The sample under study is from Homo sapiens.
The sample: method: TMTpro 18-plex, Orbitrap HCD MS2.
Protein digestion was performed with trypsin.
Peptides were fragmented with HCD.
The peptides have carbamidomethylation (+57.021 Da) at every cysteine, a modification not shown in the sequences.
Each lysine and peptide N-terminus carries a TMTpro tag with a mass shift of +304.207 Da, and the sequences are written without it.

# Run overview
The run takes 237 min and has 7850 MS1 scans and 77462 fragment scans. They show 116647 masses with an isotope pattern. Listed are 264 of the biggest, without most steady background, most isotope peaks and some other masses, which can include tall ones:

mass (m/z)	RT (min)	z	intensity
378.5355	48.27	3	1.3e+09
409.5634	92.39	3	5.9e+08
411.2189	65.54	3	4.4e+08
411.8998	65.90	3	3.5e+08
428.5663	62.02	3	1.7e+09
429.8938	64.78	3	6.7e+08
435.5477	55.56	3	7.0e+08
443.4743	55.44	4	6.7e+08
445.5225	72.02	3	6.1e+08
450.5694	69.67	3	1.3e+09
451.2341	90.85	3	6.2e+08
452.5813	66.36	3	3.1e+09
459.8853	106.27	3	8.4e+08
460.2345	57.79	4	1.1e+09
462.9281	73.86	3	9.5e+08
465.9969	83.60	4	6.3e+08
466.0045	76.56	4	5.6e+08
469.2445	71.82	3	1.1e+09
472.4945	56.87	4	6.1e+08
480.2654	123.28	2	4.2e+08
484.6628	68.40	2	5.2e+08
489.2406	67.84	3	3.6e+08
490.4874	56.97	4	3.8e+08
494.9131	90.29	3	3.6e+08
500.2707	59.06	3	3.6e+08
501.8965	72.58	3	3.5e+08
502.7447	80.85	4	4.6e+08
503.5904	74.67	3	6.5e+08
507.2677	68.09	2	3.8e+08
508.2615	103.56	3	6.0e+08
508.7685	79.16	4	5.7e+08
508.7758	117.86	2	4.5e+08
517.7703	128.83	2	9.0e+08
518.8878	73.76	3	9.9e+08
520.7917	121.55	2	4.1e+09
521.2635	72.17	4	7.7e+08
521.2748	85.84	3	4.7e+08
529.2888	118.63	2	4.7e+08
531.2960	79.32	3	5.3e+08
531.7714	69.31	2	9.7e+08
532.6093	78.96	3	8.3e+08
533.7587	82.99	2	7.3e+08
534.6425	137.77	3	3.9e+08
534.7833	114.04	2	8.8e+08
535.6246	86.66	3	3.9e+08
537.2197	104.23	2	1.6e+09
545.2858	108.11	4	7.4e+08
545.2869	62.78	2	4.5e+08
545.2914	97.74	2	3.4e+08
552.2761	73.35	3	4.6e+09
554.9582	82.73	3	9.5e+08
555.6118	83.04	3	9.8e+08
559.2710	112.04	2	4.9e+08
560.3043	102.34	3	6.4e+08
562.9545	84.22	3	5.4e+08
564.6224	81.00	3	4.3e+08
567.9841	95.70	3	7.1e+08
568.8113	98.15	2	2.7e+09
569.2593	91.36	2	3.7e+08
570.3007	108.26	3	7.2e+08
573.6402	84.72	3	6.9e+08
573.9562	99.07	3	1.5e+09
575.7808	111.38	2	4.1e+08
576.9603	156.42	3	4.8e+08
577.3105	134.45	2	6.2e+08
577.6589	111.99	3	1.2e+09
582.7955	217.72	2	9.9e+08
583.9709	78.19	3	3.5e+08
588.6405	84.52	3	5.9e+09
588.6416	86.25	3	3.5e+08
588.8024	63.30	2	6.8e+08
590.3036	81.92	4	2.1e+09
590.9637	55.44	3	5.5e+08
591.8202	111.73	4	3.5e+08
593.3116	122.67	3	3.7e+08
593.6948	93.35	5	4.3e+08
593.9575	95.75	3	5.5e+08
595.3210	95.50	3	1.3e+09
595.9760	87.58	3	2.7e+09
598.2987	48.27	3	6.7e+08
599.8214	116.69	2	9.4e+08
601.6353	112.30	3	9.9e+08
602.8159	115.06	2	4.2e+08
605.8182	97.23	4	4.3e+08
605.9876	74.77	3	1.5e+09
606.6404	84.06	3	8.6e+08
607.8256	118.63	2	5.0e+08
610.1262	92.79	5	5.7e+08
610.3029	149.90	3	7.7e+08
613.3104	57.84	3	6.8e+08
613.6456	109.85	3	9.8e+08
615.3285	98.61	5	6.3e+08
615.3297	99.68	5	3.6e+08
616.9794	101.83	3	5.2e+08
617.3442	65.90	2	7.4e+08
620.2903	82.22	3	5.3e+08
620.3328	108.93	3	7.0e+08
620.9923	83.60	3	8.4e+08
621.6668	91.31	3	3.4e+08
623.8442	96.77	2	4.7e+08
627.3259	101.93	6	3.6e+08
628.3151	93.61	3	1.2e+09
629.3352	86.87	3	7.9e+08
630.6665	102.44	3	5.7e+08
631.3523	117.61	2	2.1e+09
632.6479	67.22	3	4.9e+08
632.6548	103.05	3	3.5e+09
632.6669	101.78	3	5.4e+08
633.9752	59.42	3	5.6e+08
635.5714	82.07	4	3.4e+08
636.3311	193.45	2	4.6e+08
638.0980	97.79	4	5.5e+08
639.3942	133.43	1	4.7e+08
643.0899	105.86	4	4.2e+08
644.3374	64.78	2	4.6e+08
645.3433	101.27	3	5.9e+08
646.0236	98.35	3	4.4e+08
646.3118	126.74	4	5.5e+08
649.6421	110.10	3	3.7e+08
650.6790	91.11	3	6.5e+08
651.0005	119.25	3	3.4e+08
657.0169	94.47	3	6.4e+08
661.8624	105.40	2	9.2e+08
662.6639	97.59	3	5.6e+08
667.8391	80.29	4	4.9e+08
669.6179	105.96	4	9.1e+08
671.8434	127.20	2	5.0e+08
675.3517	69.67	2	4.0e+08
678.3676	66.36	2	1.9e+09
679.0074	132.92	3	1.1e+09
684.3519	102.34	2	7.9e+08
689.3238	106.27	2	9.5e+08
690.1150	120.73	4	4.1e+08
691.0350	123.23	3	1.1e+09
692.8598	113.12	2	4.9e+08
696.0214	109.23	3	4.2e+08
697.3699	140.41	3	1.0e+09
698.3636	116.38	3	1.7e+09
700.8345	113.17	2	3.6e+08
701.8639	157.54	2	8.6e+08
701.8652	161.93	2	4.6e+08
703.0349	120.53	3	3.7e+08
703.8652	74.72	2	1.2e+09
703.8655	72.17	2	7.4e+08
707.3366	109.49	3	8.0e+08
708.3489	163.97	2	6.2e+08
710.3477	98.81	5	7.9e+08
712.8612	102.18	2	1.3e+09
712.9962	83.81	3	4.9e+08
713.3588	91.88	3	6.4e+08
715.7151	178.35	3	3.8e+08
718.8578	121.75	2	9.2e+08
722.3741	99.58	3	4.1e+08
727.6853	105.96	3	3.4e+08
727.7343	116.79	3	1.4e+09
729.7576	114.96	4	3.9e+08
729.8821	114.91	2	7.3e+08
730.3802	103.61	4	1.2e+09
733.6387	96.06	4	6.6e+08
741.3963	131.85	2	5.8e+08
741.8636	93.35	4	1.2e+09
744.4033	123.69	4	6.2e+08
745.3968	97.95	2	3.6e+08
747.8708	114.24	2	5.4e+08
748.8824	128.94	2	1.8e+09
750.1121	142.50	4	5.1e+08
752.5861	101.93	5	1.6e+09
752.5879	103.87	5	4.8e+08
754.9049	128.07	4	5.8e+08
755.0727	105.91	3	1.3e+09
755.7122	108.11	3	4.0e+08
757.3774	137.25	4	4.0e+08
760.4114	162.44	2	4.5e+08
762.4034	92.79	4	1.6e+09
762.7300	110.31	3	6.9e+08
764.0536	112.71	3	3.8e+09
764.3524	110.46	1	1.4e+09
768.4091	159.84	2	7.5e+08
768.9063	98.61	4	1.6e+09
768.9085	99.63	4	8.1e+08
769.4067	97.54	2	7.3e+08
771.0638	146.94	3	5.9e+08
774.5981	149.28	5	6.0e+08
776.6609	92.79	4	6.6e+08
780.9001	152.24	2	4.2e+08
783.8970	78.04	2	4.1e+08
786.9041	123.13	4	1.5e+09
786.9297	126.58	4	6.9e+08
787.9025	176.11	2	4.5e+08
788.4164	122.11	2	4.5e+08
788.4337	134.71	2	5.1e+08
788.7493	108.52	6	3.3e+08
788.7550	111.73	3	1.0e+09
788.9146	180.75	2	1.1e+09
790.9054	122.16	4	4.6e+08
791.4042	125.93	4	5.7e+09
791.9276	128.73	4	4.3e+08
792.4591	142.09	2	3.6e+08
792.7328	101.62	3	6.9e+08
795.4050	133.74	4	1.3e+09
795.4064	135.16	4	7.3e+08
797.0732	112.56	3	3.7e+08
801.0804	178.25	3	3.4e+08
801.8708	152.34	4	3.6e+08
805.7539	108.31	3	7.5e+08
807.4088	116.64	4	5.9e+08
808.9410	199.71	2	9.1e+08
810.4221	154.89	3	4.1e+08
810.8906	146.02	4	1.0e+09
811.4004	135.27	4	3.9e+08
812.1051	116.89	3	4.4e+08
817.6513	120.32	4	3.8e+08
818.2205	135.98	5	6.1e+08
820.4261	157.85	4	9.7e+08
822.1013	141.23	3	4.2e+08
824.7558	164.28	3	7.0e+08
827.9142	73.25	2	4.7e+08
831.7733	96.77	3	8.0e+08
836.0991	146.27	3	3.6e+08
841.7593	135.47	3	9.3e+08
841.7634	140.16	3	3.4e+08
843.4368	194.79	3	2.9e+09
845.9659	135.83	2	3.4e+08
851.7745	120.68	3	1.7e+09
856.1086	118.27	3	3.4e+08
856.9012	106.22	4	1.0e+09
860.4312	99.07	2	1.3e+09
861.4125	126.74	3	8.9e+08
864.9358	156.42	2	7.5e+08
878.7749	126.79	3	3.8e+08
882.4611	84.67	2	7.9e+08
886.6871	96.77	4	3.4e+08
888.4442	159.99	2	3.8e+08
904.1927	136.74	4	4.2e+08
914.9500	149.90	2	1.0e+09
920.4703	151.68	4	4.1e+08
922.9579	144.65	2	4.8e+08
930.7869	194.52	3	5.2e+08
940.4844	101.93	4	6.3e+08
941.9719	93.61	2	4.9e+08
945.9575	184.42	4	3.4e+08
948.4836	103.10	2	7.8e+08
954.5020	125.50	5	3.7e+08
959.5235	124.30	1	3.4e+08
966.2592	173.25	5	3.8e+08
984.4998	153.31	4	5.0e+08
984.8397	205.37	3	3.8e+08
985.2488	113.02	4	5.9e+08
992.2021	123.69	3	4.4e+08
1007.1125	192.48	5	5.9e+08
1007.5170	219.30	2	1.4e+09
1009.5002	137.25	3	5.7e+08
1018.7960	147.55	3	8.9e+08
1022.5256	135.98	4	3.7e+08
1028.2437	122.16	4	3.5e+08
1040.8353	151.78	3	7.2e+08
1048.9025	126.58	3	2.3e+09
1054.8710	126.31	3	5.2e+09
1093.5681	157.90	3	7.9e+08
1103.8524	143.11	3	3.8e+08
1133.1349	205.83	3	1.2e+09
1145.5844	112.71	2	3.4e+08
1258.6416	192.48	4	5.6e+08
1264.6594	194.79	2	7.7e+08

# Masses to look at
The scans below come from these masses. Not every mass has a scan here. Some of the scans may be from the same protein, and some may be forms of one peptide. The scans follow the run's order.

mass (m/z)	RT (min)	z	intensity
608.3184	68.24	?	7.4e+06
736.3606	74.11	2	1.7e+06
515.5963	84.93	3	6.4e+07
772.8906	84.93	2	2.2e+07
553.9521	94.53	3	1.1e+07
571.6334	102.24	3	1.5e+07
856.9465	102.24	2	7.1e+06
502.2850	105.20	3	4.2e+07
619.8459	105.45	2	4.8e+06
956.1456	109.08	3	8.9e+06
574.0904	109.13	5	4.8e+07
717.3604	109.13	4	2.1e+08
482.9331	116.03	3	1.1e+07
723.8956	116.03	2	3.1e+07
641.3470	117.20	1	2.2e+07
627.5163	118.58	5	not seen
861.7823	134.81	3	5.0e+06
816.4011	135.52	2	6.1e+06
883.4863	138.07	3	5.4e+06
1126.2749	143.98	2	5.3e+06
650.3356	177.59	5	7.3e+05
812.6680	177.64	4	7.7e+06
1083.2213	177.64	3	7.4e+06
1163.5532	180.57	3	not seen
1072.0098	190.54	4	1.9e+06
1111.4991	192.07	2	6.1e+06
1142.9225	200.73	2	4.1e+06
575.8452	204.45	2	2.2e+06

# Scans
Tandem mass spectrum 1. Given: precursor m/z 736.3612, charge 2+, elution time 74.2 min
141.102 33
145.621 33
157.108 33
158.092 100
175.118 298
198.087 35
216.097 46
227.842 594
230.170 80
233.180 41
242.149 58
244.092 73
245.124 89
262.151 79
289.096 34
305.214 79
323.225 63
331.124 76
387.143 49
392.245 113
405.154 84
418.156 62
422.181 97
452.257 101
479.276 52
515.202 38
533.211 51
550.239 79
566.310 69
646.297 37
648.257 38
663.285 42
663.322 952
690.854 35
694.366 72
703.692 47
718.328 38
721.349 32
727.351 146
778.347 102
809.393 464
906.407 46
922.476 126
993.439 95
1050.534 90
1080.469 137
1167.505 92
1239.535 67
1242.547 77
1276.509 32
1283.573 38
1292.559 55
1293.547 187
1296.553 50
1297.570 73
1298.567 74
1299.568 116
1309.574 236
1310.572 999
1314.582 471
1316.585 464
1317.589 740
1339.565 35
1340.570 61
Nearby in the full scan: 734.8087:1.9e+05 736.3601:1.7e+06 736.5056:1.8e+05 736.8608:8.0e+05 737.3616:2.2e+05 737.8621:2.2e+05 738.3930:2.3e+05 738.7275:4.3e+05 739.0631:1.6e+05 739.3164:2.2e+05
Top hit: SSSQDLQCSR
Estimated confidence: 99%
Lower-ranked matches: none
Source protein: Ephrin type-A receptor 7 (EPHA7, Q15375)
Fragment assignments:
157.108 → y(1)-H2O
158.092 → y(1)-NH3
175.118 → y(1)
245.124 → y(2)-NH3
262.151 → y(2)
305.214 → whole tag
331.124 → int(SQD)
392.245 → b(1)
405.154 → y(3)-NH3
418.156 → int(SSQD)
422.181 → y(3)
479.276 → b(2)
533.211 → y(4)-NH3
550.239 → y(4)
566.310 → b(3)
646.297 → y(5)-NH3
663.322 → y(5)
694.366 → b(4)
727.351 → p-H2O²⁺
778.347 → y(6)
809.393 → b(5)
906.407 → y(7)
922.476 → b(6)
993.439 → y(8)
1050.534 → b(7)
1080.469 → y(9)

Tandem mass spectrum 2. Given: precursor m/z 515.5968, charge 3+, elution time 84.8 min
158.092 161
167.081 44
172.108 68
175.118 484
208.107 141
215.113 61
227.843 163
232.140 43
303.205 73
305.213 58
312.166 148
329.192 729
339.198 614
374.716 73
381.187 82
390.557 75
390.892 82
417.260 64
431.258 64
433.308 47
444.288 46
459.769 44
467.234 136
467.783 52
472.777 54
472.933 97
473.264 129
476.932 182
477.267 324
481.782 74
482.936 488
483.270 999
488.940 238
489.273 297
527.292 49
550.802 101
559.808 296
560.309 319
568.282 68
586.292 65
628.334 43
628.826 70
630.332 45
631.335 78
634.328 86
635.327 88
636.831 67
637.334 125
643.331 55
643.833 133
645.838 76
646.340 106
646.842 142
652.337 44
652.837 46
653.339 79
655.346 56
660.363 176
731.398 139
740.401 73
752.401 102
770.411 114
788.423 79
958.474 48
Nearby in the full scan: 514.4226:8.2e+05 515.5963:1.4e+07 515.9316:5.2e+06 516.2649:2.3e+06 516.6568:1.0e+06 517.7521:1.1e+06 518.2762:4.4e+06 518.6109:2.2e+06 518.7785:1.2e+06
Top hit: RTDALTSS[Phospho]PGR
Estimated confidence: 85%
Lower-ranked matches: RTDALTS[Phospho]SPGR, probability 10%; RTDALT[Phospho]SSPGR, probability 5%
Source protein: DNA replication licensing factor MCM2 (MCM2, P49736)
Fragment assignments, taking the likeliest candidate:
158.092 → y(1)-NH3
175.118 → y(1)
215.113 → y(2)-NH3
232.140 → y(2)
305.213 → whole tag
312.166 → y(3)-NH3
329.192 → y(3)
339.198 → b(3)²⁺
374.716 → b(4)²⁺
431.258 → b(5)²⁺
472.777 → b(6)-H2O²⁺
473.264 → b(6)-NH3²⁺
481.782 → b(6)²⁺
482.936 → p-H3PO4³⁺
559.808 → b(8)-H3PO4²⁺
560.309 → b(8)-H3PO4²⁺ 13C
586.292 → y(6)-H3PO4
660.363 → b(3)-NH3
731.398 → b(4)-NH3
770.411 → y(8)-H3PO4

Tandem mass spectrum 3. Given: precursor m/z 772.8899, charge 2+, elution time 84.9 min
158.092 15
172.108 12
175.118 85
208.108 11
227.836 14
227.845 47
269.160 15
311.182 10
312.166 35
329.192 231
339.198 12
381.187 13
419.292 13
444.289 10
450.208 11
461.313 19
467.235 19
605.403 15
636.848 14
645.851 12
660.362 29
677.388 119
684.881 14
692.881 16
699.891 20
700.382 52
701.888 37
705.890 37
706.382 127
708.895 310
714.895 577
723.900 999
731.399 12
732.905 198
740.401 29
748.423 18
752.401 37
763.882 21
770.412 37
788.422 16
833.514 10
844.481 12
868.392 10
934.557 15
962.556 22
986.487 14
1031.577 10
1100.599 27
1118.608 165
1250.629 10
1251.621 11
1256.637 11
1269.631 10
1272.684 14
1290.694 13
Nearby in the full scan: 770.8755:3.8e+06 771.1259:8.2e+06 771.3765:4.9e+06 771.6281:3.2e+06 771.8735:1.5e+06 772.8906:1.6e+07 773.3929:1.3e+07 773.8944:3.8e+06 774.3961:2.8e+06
Top hit: RTDALTSS[Phospho]PGR
Estimated confidence: 90%
Lower-ranked matches: RTDALTS[Phospho]SPGR, probability 10%
Source protein: DNA replication licensing factor MCM2 (MCM2, P49736)
Fragment assignments, taking the likeliest candidate:
158.092 → y(1)-NH3
175.118 → y(1)
311.182 → y(3)-H2O
312.166 → y(3)-NH3
329.192 → y(3)
461.313 → b(1)
636.848 → b(10)-H3PO4²⁺
660.362 → b(3)-NH3
677.388 → b(3)
723.900 → p-H3PO4²⁺
731.399 → b(4)-NH3
748.423 → b(4)
763.882 → p-H2O²⁺
770.412 → y(8)-H3PO4
844.481 → b(5)-NH3
868.392 → y(8)
934.557 → a(6)
962.556 → b(6)
986.487 → y(10)-H3PO4
1031.577 → b(7)-H2O
1118.608 → b(8)-H3PO4
1272.684 → b(10)-H3PO4

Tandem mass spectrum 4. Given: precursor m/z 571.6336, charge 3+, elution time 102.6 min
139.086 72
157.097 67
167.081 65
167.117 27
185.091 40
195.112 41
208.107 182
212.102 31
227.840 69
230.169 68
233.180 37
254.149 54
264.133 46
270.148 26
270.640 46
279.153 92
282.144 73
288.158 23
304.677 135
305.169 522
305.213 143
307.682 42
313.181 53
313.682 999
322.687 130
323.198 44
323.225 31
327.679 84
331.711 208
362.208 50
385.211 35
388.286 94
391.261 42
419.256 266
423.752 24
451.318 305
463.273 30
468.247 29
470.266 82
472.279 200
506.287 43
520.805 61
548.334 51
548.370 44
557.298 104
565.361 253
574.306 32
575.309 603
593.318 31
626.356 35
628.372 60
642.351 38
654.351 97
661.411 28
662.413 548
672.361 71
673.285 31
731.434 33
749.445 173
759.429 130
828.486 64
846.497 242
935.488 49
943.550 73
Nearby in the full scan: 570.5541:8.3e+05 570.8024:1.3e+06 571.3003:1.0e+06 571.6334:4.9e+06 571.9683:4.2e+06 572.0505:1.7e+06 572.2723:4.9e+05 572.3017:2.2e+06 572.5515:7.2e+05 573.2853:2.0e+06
Top hit: NSS[Phospho]PPPSPNK
Estimated confidence: 98%
Lower-ranked matches: none
Source protein: Plasma membrane calcium-transporting ATPase 1 (ATP2B1, P20020)
Fragment assignments:
157.097 → int(PS-CO)
167.081 → int(PS-H2O)
167.117 → int(PP-CO)
185.091 → int(PS)
195.112 → int(PP)
212.102 → int(PN)
264.133 → int(PPS-H2O)
282.144 → int(PPS)
305.213 → whole tag
323.198 → y(3)-NH3²⁺
331.711 → y(3)²⁺
391.261 → a(1)
419.256 → b(1)
423.752 → y(5)²⁺
451.318 → y(1)
463.273 → y(6)-H2O²⁺
472.279 → y(6)²⁺
506.287 → b(2)
520.805 → y(7)²⁺
548.334 → y(2)-NH3
565.361 → y(2)
575.309 → b(3)-H3PO4
662.413 → y(3)
672.361 → b(4)-H3PO4
673.285 → b(3)
731.434 → y(4)-H2O
749.445 → y(4)
828.486 → y(5)-H2O
846.497 → y(5)
943.550 → y(6)

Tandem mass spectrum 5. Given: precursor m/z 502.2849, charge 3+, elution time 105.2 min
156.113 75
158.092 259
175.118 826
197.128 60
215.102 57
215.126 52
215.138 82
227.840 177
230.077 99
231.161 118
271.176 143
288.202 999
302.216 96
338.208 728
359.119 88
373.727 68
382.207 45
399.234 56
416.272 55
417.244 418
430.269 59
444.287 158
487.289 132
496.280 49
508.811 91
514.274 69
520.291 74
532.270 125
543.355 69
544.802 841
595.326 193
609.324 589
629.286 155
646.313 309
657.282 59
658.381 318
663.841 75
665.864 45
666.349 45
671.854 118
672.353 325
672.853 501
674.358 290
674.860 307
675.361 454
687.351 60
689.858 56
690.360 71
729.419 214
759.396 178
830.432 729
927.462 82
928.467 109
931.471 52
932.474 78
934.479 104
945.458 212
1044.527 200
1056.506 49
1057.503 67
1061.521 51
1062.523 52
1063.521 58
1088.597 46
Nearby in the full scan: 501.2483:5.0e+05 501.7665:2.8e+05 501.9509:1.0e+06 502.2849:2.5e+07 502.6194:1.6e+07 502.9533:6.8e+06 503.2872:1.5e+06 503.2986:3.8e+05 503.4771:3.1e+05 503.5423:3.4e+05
Top hit: RVDALNDEIR
Estimated confidence: 99%
Lower-ranked matches: none
Source protein: Structural maintenance of chromosomes protein 3 (SMC3, Q9UQE7)
Fragment assignments:
158.092 → y(1)-NH3
175.118 → y(1)
215.102 → int(VD)
230.077 → int(ND)
231.161 → b(1)²⁺
271.176 → y(2)-NH3
288.202 → y(2)
338.208 → b(3)²⁺
359.119 → int(NDE)
373.727 → b(4)²⁺
399.234 → y(3)-H2O
417.244 → y(3)
430.269 → b(5)²⁺
487.289 → b(6)²⁺
496.280 → p-H2O³⁺
532.270 → y(4)
543.355 → b(2)-NH3
544.802 → b(7)²⁺
609.324 → b(8)²⁺
629.286 → y(5)-NH3
646.313 → y(5)
658.381 → b(3)-NH3
665.864 → b(9)²⁺
729.419 → b(4)-NH3
759.396 → y(6)
830.432 → y(7)
945.458 → y(8)
1044.527 → y(9)
1088.597 → b(7)

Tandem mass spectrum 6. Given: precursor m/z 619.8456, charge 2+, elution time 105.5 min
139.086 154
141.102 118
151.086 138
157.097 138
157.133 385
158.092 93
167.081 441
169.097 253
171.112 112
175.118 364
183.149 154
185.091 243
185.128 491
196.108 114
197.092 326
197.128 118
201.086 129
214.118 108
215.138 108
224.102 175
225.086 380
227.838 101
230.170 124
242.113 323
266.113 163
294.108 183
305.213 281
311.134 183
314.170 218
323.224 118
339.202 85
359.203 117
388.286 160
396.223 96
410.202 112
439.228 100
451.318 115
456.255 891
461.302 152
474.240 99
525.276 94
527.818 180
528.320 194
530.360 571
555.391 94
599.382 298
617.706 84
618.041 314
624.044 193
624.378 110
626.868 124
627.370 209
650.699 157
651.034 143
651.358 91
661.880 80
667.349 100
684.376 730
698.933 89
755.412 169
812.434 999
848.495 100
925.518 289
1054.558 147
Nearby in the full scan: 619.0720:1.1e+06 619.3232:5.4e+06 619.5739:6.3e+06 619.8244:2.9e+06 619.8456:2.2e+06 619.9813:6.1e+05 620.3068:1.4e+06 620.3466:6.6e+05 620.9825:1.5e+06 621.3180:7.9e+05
Top hit: no reliable match

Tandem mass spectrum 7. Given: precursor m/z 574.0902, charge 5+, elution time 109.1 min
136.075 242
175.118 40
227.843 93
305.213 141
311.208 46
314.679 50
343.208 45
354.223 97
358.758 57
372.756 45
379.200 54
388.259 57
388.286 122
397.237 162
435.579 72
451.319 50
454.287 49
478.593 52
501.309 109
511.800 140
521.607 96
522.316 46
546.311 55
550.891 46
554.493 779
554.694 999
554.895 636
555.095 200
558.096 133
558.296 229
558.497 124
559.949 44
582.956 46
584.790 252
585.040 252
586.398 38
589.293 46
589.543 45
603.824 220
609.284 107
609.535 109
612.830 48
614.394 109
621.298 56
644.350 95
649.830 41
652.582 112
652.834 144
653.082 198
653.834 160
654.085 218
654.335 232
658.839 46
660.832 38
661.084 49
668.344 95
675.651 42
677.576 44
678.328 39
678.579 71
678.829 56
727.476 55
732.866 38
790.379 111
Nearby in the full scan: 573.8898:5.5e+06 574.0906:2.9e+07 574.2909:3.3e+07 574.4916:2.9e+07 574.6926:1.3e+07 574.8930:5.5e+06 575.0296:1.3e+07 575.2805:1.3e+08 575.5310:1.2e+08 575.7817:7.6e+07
Top hit: RGLLYDS[Phospho]DEEDEERPARK
Estimated confidence: 99%
Lower-ranked matches: none
Source protein: DNA replication licensing factor MCM2 (MCM2, P49736)
Fragment assignments:
136.075 → immonium Y
305.213 → whole tag
311.208 → y(5)³⁺
354.223 → y(6)³⁺
372.756 → b(4)²⁺
388.259 → y(4)²⁺
397.237 → y(7)³⁺
435.579 → y(8)³⁺
451.319 → y(1)
454.287 → b(5)²⁺
478.593 → y(9)³⁺
501.309 → b(2)-NH3
511.800 → b(6)²⁺
521.607 → y(10)³⁺
522.316 → y(6)-NH3²⁺
546.311 → b(7)-H3PO4²⁺
554.493 → p-H3PO4⁵⁺
554.694 → p-H3PO4⁵⁺ 13C
554.895 → p-H3PO4⁵⁺ 13C2
555.095 → p-H3PO4⁵⁺ 13C3
559.949 → y(11)³⁺
603.824 → b(8)-H3PO4²⁺
614.394 → b(3)-NH3
644.350 → y(8)-NH3²⁺
668.344 → b(9)-H3PO4²⁺
727.476 → b(4)-NH3
732.866 → b(10)-H3PO4²⁺
790.379 → b(11)-H3PO4²⁺

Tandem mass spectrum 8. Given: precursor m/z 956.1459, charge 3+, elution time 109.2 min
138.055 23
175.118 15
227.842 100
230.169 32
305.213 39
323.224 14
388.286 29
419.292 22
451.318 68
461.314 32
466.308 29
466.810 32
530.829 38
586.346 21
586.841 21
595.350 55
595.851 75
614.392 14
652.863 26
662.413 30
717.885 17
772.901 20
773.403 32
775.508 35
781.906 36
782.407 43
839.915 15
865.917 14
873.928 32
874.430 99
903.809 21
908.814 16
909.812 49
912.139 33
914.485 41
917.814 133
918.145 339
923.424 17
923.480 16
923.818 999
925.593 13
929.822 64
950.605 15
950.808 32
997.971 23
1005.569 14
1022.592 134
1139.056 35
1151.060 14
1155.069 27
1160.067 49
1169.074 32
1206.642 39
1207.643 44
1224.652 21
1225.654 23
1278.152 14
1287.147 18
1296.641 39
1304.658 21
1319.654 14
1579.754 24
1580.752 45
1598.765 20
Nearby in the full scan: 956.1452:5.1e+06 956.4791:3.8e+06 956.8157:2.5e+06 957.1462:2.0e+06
Top hit: RGLLYDS[Phospho]DEEDEERPARK
Estimated confidence: 99%
Lower-ranked matches: none
Source protein: DNA replication licensing factor MCM2 (MCM2, P49736)
Fragment assignments:
305.213 → whole tag
451.318 → y(1)
461.314 → b(1)
466.308 → y(5)²⁺
466.810 → y(5)²⁺ 13C
530.829 → y(6)²⁺
586.346 → y(7)-H2O²⁺
586.841 → y(7)-NH3²⁺
595.350 → y(7)²⁺
595.851 → y(7)²⁺ 13C
614.392 → b(3)-NH3
652.863 → y(8)²⁺
772.901 → y(10)-H2O²⁺
773.403 → y(10)-H2O²⁺ 13C
775.508 → y(4)
781.906 → y(10)²⁺
782.407 → y(10)²⁺ 13C
873.928 → y(12)-H3PO4²⁺
923.480 → p-H3PO4³⁺
1005.569 → b(6)-NH3
1022.592 → b(6)
1206.642 → b(8)-H3PO4
1207.643 → b(8)-H3PO4 13C
1579.754 → b(11)-H3PO4
1580.752 → b(11)-H3PO4 13C

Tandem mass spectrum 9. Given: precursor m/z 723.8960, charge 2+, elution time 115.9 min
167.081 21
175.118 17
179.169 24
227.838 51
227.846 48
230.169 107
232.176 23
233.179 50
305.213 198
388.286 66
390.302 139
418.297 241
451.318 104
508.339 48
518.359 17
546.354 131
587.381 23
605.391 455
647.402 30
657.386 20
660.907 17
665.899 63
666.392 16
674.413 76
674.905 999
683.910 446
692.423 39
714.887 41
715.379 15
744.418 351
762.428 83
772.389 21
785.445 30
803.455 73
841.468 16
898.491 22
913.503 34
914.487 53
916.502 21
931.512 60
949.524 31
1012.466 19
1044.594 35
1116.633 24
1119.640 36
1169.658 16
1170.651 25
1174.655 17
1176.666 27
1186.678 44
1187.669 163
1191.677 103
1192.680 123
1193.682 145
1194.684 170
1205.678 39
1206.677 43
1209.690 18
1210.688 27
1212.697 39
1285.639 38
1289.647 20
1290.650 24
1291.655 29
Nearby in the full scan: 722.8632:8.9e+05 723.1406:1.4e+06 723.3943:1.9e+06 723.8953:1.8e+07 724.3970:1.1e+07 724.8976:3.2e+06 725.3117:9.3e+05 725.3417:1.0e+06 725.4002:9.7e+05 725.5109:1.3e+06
Top hit: IQES[Phospho]PGK
Estimated confidence: 99%
Lower-ranked matches: none
Source protein: DNA replication licensing factor MCM2 (MCM2, P49736)
Fragment assignments:
305.213 → whole tag
390.302 → a(1)
418.297 → b(1)
451.318 → y(1)
508.339 → y(2)
518.359 → a(2)
546.354 → b(2)
587.381 → y(3)-H2O
605.391 → y(3)
647.402 → a(3)
657.386 → b(3)-H2O
674.413 → y(4)-H3PO4
674.905 → p-H3PO4²⁺
714.887 → p-H2O²⁺
715.379 → p-NH3²⁺
744.418 → b(4)-H3PO4
772.389 → y(4)
803.455 → y(5)-H3PO4
841.468 → b(5)-H3PO4
898.491 → b(6)-H3PO4
931.512 → y(6)-H3PO4
1012.466 → y(6)-NH3

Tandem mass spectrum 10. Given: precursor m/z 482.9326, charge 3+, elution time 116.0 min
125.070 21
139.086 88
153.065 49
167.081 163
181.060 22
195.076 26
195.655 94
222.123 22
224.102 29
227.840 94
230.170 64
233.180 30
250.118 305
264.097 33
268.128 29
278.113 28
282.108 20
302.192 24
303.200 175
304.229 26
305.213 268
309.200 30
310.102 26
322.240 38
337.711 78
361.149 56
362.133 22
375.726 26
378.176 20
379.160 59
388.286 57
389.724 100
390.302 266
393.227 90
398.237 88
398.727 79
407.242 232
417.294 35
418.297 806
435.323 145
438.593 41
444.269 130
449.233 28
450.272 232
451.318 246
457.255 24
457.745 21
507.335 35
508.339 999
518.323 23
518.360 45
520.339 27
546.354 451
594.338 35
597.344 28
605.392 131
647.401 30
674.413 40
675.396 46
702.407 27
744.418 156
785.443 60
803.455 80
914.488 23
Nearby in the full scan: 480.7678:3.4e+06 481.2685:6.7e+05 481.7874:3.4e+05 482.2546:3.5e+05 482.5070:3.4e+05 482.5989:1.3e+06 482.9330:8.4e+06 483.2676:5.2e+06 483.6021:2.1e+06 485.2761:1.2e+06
Same neutral mass as scan 9, at another charge and at about the same time. Shared peaks include that scan's b(1), b(2), y(1), y(2) and y(3).
Top hit: IQES[Phospho]PGK
Estimated confidence: 99%
Lower-ranked matches: none
Source protein: DNA replication licensing factor MCM2 (MCM2, P49736)
Fragment assignments:
303.200 → y(3)²⁺
305.213 → whole tag
337.711 → y(4)-H3PO4²⁺
390.302 → a(1)
418.297 → b(1)
450.272 → p-H3PO4³⁺
451.318 → y(1)
508.339 → y(2)
518.360 → a(2)
546.354 → b(2)
605.392 → y(3)
647.401 → a(3)
674.413 → y(4)-H3PO4
675.396 → b(3)
744.418 → b(4)-H3PO4
803.455 → y(5)-H3PO4

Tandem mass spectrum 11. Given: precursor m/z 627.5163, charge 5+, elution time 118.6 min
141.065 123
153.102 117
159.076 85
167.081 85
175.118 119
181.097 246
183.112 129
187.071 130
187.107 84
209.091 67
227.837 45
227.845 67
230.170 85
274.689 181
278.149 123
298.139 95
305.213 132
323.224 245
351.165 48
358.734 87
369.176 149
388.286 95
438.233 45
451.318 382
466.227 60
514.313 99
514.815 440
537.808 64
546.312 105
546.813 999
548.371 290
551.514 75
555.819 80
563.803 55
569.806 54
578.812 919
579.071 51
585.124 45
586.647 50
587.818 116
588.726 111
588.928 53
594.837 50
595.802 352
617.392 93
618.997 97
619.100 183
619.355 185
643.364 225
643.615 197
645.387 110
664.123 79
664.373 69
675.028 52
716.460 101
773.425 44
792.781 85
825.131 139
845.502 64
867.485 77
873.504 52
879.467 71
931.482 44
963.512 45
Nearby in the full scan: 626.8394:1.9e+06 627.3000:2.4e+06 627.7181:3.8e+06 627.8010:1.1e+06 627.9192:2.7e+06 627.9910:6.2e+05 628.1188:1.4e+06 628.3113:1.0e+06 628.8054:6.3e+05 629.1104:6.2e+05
Top hit: no peptide assigned

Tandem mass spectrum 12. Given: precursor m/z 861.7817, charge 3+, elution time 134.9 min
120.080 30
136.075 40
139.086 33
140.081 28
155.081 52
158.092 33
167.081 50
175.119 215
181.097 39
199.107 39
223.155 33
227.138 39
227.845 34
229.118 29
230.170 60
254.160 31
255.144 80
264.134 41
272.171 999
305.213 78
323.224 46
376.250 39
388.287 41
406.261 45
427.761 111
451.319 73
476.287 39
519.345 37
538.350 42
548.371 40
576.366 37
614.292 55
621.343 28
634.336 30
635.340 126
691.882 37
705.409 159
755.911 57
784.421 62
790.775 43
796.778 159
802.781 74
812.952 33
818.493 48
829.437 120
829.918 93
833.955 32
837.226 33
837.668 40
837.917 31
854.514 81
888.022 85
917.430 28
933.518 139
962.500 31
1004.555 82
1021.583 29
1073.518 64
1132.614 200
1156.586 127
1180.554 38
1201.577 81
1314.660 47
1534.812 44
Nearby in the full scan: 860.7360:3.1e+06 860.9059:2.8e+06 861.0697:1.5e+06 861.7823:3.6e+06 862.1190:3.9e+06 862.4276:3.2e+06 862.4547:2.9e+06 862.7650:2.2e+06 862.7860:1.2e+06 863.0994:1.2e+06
Top hit: TLGEIDAQHIQGVQETATDPR
Estimated confidence: 99%
Lower-ranked matches: none
Source protein: Isoform 3 of Hyccin (HYCC1, Q9BYI3-3)
Fragment assignments:
158.092 → y(1)-NH3
175.119 → y(1)
229.118 → int(ID)
254.160 → y(2)-H2O
255.144 → y(2)-NH3
272.171 → y(2)
305.213 → whole tag
406.261 → b(1)
519.345 → b(2)
548.371 → a(3)
576.366 → b(3)
635.340 → b(9)²⁺
691.882 → b(10)²⁺
705.409 → b(4)
755.911 → b(11)²⁺
784.421 → b(12)²⁺
818.493 → b(5)
833.955 → b(13)²⁺
917.430 → y(8)
933.518 → b(6)
962.500 → b(15)²⁺
1004.555 → b(7)
1073.518 → y(10)
1132.614 → b(8)
1156.586 → b(19)²⁺
1201.577 → y(11)
1314.660 → y(12)

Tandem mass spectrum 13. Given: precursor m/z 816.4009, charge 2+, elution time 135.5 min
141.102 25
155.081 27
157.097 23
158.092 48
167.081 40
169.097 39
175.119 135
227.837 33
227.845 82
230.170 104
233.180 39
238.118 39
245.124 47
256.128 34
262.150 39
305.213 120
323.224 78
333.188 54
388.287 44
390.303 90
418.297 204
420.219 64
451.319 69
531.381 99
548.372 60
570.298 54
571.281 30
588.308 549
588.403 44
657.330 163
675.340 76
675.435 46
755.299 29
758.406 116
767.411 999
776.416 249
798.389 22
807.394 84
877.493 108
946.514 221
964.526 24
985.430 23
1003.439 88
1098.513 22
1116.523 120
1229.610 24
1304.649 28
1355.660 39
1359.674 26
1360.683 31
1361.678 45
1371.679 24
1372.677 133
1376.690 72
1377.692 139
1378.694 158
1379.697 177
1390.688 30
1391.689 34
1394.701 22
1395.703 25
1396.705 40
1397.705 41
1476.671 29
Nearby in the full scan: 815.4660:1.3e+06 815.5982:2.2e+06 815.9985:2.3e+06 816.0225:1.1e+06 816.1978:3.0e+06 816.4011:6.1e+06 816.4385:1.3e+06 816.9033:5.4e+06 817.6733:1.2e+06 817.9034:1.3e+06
Top hit: LLGSSDS[Phospho]PASASR
Estimated confidence: 99%
Lower-ranked matches: none
Source protein: Serine/threonine-protein kinase Nek4 (NEK4, P51957)
Fragment assignments:
141.102 → int(PA-CO)
158.092 → y(1)-NH3
169.097 → int(PA)
175.119 → y(1)
238.118 → int(PAS-H2O)
245.124 → y(2)-NH3
256.128 → int(PAS)
262.150 → y(2)
305.213 → whole tag
333.188 → y(3)
390.303 → a(1)
418.297 → b(1)
420.219 → y(4)
531.381 → b(2)
570.298 → y(6)-H2O
571.281 → y(6)-NH3
588.308 → y(6)
588.403 → b(3)
657.330 → y(7)-H3PO4
675.435 → b(4)
767.411 → p-H3PO4²⁺
807.394 → p-H2O²⁺
877.493 → b(6)
946.514 → b(7)-H3PO4
1003.439 → y(11)-H3PO4
1116.523 → y(12)-H3PO4

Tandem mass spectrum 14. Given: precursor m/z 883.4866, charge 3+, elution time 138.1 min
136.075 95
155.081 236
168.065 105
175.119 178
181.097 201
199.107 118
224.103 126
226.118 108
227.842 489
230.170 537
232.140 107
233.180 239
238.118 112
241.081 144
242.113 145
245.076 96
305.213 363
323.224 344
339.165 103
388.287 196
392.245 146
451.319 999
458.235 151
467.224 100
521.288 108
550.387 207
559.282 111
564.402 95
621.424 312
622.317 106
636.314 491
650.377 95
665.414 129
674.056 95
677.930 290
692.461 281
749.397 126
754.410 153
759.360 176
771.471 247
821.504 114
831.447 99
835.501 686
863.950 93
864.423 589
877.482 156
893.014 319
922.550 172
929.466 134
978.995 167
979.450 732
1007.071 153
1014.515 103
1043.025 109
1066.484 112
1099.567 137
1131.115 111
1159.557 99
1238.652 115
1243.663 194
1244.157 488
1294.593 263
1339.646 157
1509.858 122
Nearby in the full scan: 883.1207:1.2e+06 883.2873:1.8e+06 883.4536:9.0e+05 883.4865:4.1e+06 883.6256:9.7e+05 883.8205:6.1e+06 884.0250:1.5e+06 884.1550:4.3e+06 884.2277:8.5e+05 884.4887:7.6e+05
Top hit: SEDLDN[Deamidated]SIDKTEAGIK
Estimated confidence: 99%
Lower-ranked matches: none
Source protein: Structural maintenance of chromosomes protein 3 (SMC3, Q9UQE7)
Fragment assignments:
245.076 → int(ED)
305.213 → whole tag
392.245 → b(1)
451.319 → y(1)
521.288 → b(2)
564.402 → y(2)
621.424 → y(3)
636.314 → b(3)
677.930 → y(7)²⁺
692.461 → y(4)
749.397 → b(4)
821.504 → y(5)
835.501 → y(10)²⁺
863.950 → b(10)²⁺
864.423 → b(5)
877.482 → p-H2O³⁺
893.014 → y(11)²⁺
922.550 → y(6)
978.995 → b(12)²⁺
979.450 → b(6)
1007.071 → y(13)²⁺
1014.515 → b(13)²⁺
1043.025 → b(14)²⁺
1066.484 → b(7)
1099.567 → b(15)²⁺
1294.593 → b(9)

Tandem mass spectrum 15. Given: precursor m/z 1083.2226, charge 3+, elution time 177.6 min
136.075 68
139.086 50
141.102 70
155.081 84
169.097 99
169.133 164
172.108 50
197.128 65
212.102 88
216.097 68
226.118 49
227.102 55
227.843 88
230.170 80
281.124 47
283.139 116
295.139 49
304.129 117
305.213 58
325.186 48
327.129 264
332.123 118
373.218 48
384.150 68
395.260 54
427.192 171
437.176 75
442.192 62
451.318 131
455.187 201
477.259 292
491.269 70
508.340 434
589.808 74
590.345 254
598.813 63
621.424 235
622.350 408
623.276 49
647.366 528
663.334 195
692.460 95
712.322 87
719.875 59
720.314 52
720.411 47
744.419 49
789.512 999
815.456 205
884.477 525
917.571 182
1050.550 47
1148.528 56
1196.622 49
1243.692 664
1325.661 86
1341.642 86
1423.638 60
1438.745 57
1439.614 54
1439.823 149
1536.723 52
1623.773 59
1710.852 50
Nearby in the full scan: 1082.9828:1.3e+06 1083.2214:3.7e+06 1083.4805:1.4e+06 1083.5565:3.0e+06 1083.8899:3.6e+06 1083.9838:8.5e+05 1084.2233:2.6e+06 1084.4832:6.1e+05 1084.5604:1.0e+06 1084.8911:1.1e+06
Top hit: GDLGPAS[Phospho]PSQELGSQPVPGGDGAPALGK
Estimated confidence: 99%
Lower-ranked matches: none
Source protein: Taperin (TPRN, Q4KMQ1)
Fragment assignments:
141.102 → int(PA-CO)
155.081 → int(GP)
169.097 → int(PA)
169.133 → int(PV-CO)
197.128 → int(PV)
212.102 → int(PGG)
216.097 → int(SQ)
226.118 → int(QP)
305.213 → whole tag
325.186 → int(QPV)
327.129 → int(PGGD)
384.150 → int(PGGDG)
395.260 → y(5)²⁺
442.192 → int(PSQE)
451.318 → y(1)
455.187 → int(PGGDGA)
477.259 → b(2)
508.340 → y(2)
590.345 → b(3)
621.424 → y(3)
622.350 → y(11)²⁺
647.366 → b(4)
692.460 → y(4)
720.411 → y(13)²⁺
744.419 → b(5)
789.512 → y(5)
815.456 → b(6)
884.477 → b(7)-H3PO4
917.571 → y(7)
1050.550 → p-H3PO4³⁺
1148.528 → b(9)-H2O
1196.622 → b(10)-H3PO4
1243.692 → y(11)
1325.661 → b(11)-H3PO4
1423.638 → b(11)
1438.745 → b(12)-H3PO4
1439.823 → y(13)
1536.723 → b(12)
1710.852 → b(15)-H3PO4

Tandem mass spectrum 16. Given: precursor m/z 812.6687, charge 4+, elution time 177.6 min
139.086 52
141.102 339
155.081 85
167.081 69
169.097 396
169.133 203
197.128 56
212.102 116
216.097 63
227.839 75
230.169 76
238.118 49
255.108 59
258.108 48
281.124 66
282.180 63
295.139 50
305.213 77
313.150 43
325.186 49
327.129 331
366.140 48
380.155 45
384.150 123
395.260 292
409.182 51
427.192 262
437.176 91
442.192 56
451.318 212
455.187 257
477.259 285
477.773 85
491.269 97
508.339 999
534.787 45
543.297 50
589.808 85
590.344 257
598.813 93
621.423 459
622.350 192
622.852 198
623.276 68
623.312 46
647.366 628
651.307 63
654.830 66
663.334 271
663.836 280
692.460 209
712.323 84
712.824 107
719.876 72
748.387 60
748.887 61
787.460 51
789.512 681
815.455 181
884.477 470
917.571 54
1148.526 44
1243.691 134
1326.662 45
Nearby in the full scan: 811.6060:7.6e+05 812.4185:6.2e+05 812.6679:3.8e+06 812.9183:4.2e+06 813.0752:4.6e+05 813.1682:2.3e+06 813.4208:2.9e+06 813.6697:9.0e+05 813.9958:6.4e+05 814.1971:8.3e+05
The same neutral mass as scan 15, in a different charge state and at about the same time. The peaks in common include that scan's y(2), y(3), y(4), y(5), y(5)²⁺, y(7), y(11) and y(11)²⁺.
Top hit: GDLGPAS[Phospho]PSQELGSQPVPGGDGAPALGK
Estimated confidence: 90%
Lower-ranked matches: none
Source protein: Taperin (TPRN, Q4KMQ1)
Fragment assignments:
141.102 → int(PA-CO)
155.081 → int(GP)
169.097 → int(PA)
169.133 → int(PV-CO)
197.128 → int(PV)
212.102 → int(PGG)
216.097 → int(SQ)
258.108 → int(QE)
282.180 → int(PAL)
295.139 → int(PSQ-H2O)
305.213 → whole tag
313.150 → int(PSQ)
325.186 → int(QPV)
327.129 → int(PGGD)
384.150 → int(PGGDG)
395.260 → y(5)²⁺
442.192 → int(PSQE)
451.318 → y(1)
455.187 → int(PGGDGA)
477.259 → b(2)
508.339 → y(2)
590.344 → b(3)
621.423 → y(3)
622.350 → y(11)²⁺
622.852 → y(11)²⁺ 13C
647.366 → b(4)
692.460 → y(4)
787.460 → a(6)
789.512 → y(5)
815.455 → b(6)
884.477 → b(7)-H3PO4
917.571 → y(7)
1148.526 → b(9)-H2O
1243.691 → y(11)

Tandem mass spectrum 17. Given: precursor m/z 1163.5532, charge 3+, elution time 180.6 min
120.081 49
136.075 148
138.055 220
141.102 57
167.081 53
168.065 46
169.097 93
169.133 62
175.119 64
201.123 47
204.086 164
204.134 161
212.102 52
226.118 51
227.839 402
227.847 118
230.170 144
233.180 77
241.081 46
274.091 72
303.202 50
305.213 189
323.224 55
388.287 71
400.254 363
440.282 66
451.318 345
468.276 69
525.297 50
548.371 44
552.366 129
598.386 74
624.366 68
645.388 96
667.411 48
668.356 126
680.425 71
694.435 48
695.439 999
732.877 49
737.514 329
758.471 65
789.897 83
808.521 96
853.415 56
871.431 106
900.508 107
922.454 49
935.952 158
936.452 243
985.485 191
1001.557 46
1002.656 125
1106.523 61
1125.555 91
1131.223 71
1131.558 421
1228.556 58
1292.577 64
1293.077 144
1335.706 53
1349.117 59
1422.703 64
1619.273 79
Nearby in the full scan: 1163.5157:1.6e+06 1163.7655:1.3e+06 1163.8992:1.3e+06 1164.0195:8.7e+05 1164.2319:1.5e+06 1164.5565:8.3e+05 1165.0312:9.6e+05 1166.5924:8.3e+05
Top hit: unidentified

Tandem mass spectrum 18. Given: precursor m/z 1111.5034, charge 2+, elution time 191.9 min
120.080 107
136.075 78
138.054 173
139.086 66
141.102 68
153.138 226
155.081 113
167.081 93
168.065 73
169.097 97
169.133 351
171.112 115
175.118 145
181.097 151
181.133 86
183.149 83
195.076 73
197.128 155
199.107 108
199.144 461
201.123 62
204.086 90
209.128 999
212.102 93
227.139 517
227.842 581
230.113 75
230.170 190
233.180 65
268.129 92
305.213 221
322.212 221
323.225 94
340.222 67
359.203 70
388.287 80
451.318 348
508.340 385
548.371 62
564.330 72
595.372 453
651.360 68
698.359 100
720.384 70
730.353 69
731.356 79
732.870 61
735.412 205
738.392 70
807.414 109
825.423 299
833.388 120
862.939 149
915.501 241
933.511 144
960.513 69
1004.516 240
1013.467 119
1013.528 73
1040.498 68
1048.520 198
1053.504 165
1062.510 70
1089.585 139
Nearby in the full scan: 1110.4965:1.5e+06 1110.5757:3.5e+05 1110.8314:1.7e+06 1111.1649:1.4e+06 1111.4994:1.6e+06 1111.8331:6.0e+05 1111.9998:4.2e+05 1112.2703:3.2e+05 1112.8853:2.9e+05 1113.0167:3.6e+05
Top hit: SATSSSPGS[Phospho]PLHSLETS[Phospho]L
Estimated confidence: 50%
Lower-ranked matches: SATSSSPGS[Phospho]PLHSLET[Phospho]SL, probability 30%; other, probability 20%
Source protein: Plasma membrane calcium-transporting ATPase 1 (ATP2B1, P20020) (or a close relative), if the peptide is right
Fragment assignments, taking the likeliest candidate:
201.123 → y(2)-H3PO4
305.213 → whole tag
564.330 → b(3)
651.360 → b(4)
698.359 → b(12)-H3PO4²⁺
720.384 → b(5)-H2O
738.392 → b(5)
807.414 → b(6)-H2O
825.423 → b(6)
862.939 → b(15)-H3PO4²⁺
1048.520 → b(9)-H3PO4
1062.510 → p-H3PO4²⁺

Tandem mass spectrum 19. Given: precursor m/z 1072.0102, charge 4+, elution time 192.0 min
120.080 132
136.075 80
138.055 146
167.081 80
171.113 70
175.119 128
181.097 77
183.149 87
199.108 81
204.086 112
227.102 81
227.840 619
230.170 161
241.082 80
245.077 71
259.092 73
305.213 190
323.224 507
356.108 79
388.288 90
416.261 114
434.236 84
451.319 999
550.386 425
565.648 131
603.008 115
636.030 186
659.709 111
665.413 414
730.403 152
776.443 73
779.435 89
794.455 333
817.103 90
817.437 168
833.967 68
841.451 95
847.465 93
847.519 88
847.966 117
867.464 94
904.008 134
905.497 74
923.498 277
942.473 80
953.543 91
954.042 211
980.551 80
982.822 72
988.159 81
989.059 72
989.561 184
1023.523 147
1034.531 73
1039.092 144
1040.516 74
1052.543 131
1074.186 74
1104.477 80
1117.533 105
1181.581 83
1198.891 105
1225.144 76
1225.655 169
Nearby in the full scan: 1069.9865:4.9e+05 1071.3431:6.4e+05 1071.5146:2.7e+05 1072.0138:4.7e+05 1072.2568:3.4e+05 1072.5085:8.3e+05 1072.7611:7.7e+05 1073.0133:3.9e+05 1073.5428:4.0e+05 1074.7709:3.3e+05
Top hit: unidentified

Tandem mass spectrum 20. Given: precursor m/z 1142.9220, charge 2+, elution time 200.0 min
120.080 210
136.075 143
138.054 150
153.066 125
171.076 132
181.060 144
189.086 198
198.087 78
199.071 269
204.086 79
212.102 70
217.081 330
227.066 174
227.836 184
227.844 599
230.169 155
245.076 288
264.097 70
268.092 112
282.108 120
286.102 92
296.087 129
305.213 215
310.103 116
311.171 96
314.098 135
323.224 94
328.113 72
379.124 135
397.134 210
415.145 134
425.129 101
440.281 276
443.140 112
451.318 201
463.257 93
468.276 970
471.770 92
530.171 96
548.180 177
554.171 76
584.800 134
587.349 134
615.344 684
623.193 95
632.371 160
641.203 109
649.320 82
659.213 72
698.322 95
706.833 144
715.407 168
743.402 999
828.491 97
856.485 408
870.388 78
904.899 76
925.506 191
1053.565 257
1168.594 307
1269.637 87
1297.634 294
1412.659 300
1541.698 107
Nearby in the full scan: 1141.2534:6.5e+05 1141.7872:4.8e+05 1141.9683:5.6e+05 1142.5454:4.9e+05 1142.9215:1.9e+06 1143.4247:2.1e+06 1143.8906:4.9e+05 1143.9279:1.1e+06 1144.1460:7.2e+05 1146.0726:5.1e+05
Top hit: YFQIS[Phospho]QDEDESES[Phospho]ED
Estimated confidence: 55%
Lower-ranked matches: YFQIS[Phospho]QDEDES[Phospho]ESED, probability 45%
Source protein: Ribosomal protein eL22-like (RPL22L1, Q6P5R6)
Fragment assignments, taking the likeliest candidate:
120.080 → immonium F
136.075 → immonium Y
189.086 → int(ES-CO)
199.071 → int(ES-H2O)
217.081 → int(ES)
245.076 → y(2)-H2O
305.213 → whole tag
440.281 → a(1)
468.276 → b(1)
548.180 → y(5)-H3PO4
587.349 → a(2)
615.344 → b(2)
715.407 → a(3)
743.402 → b(3)
828.491 → a(4)
856.485 → b(4)
925.506 → b(5)-H3PO4
1053.565 → b(6)-H3PO4
1168.594 → b(7)-H3PO4
1297.634 → b(8)-H3PO4
1412.659 → b(9)-H3PO4
1541.698 → b(10)-H3PO4

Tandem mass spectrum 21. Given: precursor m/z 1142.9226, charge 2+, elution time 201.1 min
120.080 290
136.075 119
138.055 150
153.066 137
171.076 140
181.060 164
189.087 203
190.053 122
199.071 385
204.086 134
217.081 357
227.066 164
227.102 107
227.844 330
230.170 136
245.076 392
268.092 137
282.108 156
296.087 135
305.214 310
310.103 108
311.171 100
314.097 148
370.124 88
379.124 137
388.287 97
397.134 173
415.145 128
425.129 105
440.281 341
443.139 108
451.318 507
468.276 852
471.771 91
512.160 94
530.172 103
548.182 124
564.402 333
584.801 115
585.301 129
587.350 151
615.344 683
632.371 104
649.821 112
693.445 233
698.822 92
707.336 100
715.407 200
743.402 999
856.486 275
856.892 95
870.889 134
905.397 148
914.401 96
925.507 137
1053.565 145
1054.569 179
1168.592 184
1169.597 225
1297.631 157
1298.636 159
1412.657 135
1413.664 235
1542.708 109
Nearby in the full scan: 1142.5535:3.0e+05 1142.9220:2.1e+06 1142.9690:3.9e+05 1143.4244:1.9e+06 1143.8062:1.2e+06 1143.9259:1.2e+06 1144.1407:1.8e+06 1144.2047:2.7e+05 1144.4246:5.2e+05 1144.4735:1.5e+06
Top hit: YFQIS[Phospho]QDEDES[Phospho]ESED
Estimated confidence: 50%
Lower-ranked matches: YFQIS[Phospho]QDEDESES[Phospho]ED, probability 45%
Source protein: Ribosomal protein eL22-like (RPL22L1, Q6P5R6)
Fragment assignments, taking the likeliest candidate:
120.080 → immonium F
136.075 → immonium Y
245.076 → y(2)-H2O
305.214 → whole tag
440.281 → a(1)
468.276 → b(1)
548.182 → y(5)-H3PO4
587.350 → a(2)
615.344 → b(2)
715.407 → a(3)
743.402 → b(3)
856.486 → b(4)
925.507 → b(5)-H3PO4
1053.565 → b(6)-H3PO4
1054.569 → b(6)-H3PO4 13C
1168.592 → b(7)-H3PO4
1169.597 → b(7)-H3PO4 13C
1297.631 → b(8)-H3PO4
1298.636 → b(8)-H3PO4 13C
1412.657 → b(9)-H3PO4

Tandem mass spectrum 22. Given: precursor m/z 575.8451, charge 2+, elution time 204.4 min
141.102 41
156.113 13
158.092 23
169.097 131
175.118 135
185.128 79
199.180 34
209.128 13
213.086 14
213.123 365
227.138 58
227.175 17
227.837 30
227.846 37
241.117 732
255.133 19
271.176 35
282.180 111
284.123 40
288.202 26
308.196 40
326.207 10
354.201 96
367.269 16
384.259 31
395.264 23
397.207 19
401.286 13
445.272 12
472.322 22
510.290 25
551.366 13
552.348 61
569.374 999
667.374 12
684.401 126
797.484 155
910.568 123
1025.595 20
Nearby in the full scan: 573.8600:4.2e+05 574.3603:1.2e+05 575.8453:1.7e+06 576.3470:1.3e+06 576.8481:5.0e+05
Top hit: unidentified

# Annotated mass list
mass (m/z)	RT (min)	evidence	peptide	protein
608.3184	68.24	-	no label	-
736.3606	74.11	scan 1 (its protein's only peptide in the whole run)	SSSQDLQCSR	EPHA7 (rests on one peptide)
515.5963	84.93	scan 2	RTDALTSS[Phospho]PGR (site uncertain)	MCM2
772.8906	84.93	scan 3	RTDALTSS[Phospho]PGR (site uncertain)	MCM2
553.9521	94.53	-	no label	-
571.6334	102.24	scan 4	NSS[Phospho]PPPSPNK	ATP2B1
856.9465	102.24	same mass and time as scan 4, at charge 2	NSS[Phospho]PPPSPNK	ATP2B1
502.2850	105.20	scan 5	RVDALNDEIR	SMC3
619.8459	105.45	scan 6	no label	-
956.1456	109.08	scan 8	RGLLYDS[Phospho]DEEDEERPARK	MCM2
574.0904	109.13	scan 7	RGLLYDS[Phospho]DEEDEERPARK	MCM2
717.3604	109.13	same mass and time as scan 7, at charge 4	RGLLYDS[Phospho]DEEDEERPARK	MCM2
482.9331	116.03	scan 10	IQES[Phospho]PGK	MCM2
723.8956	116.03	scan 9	IQES[Phospho]PGK	MCM2
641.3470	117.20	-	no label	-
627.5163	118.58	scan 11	no label	-
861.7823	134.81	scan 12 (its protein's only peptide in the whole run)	TLGEIDAQHIQGVQETATDPR	HYCC1 (rests on one peptide)
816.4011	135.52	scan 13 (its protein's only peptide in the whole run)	LLGSSDS[Phospho]PASASR	NEK4 (rests on one peptide)
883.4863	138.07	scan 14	SEDLDN[Deamidated]SIDKTEAGIK	SMC3
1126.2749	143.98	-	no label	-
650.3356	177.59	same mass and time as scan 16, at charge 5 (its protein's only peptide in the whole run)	GDLGPAS[Phospho]PSQELGSQPVPGGDGAPALGK	TPRN (rests on one peptide)
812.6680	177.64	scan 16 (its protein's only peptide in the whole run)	GDLGPAS[Phospho]PSQELGSQPVPGGDGAPALGK	TPRN (rests on one peptide)
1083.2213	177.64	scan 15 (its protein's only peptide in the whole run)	GDLGPAS[Phospho]PSQELGSQPVPGGDGAPALGK	TPRN (rests on one peptide)
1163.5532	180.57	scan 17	no label	-
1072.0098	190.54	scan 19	no label	-
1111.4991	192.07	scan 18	SATSSSPGS[Phospho]PLHSLETS[Phospho]L (only a guess)	ATP2B1 (or a close relative), if the peptide is right
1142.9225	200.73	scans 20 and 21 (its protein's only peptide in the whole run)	YFQIS[Phospho]QDEDESES[Phospho]ED (site uncertain)	RPL22L1 (rests on one peptide)
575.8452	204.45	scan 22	no label	-

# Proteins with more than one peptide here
- Scans 2, 3, 7, 8, 9 and 10: 3 peptides of DNA replication licensing factor MCM2 (MCM2, P49736). These scans cover residues 34-44, 133-150 and 378-384 of its 904 residues.
- Scans 5 and 14: 2 peptides of Structural maintenance of chromosomes protein 3 (SMC3, Q9UQE7). These scans cover residues 796-805 and 880-895 of its 1217 residues.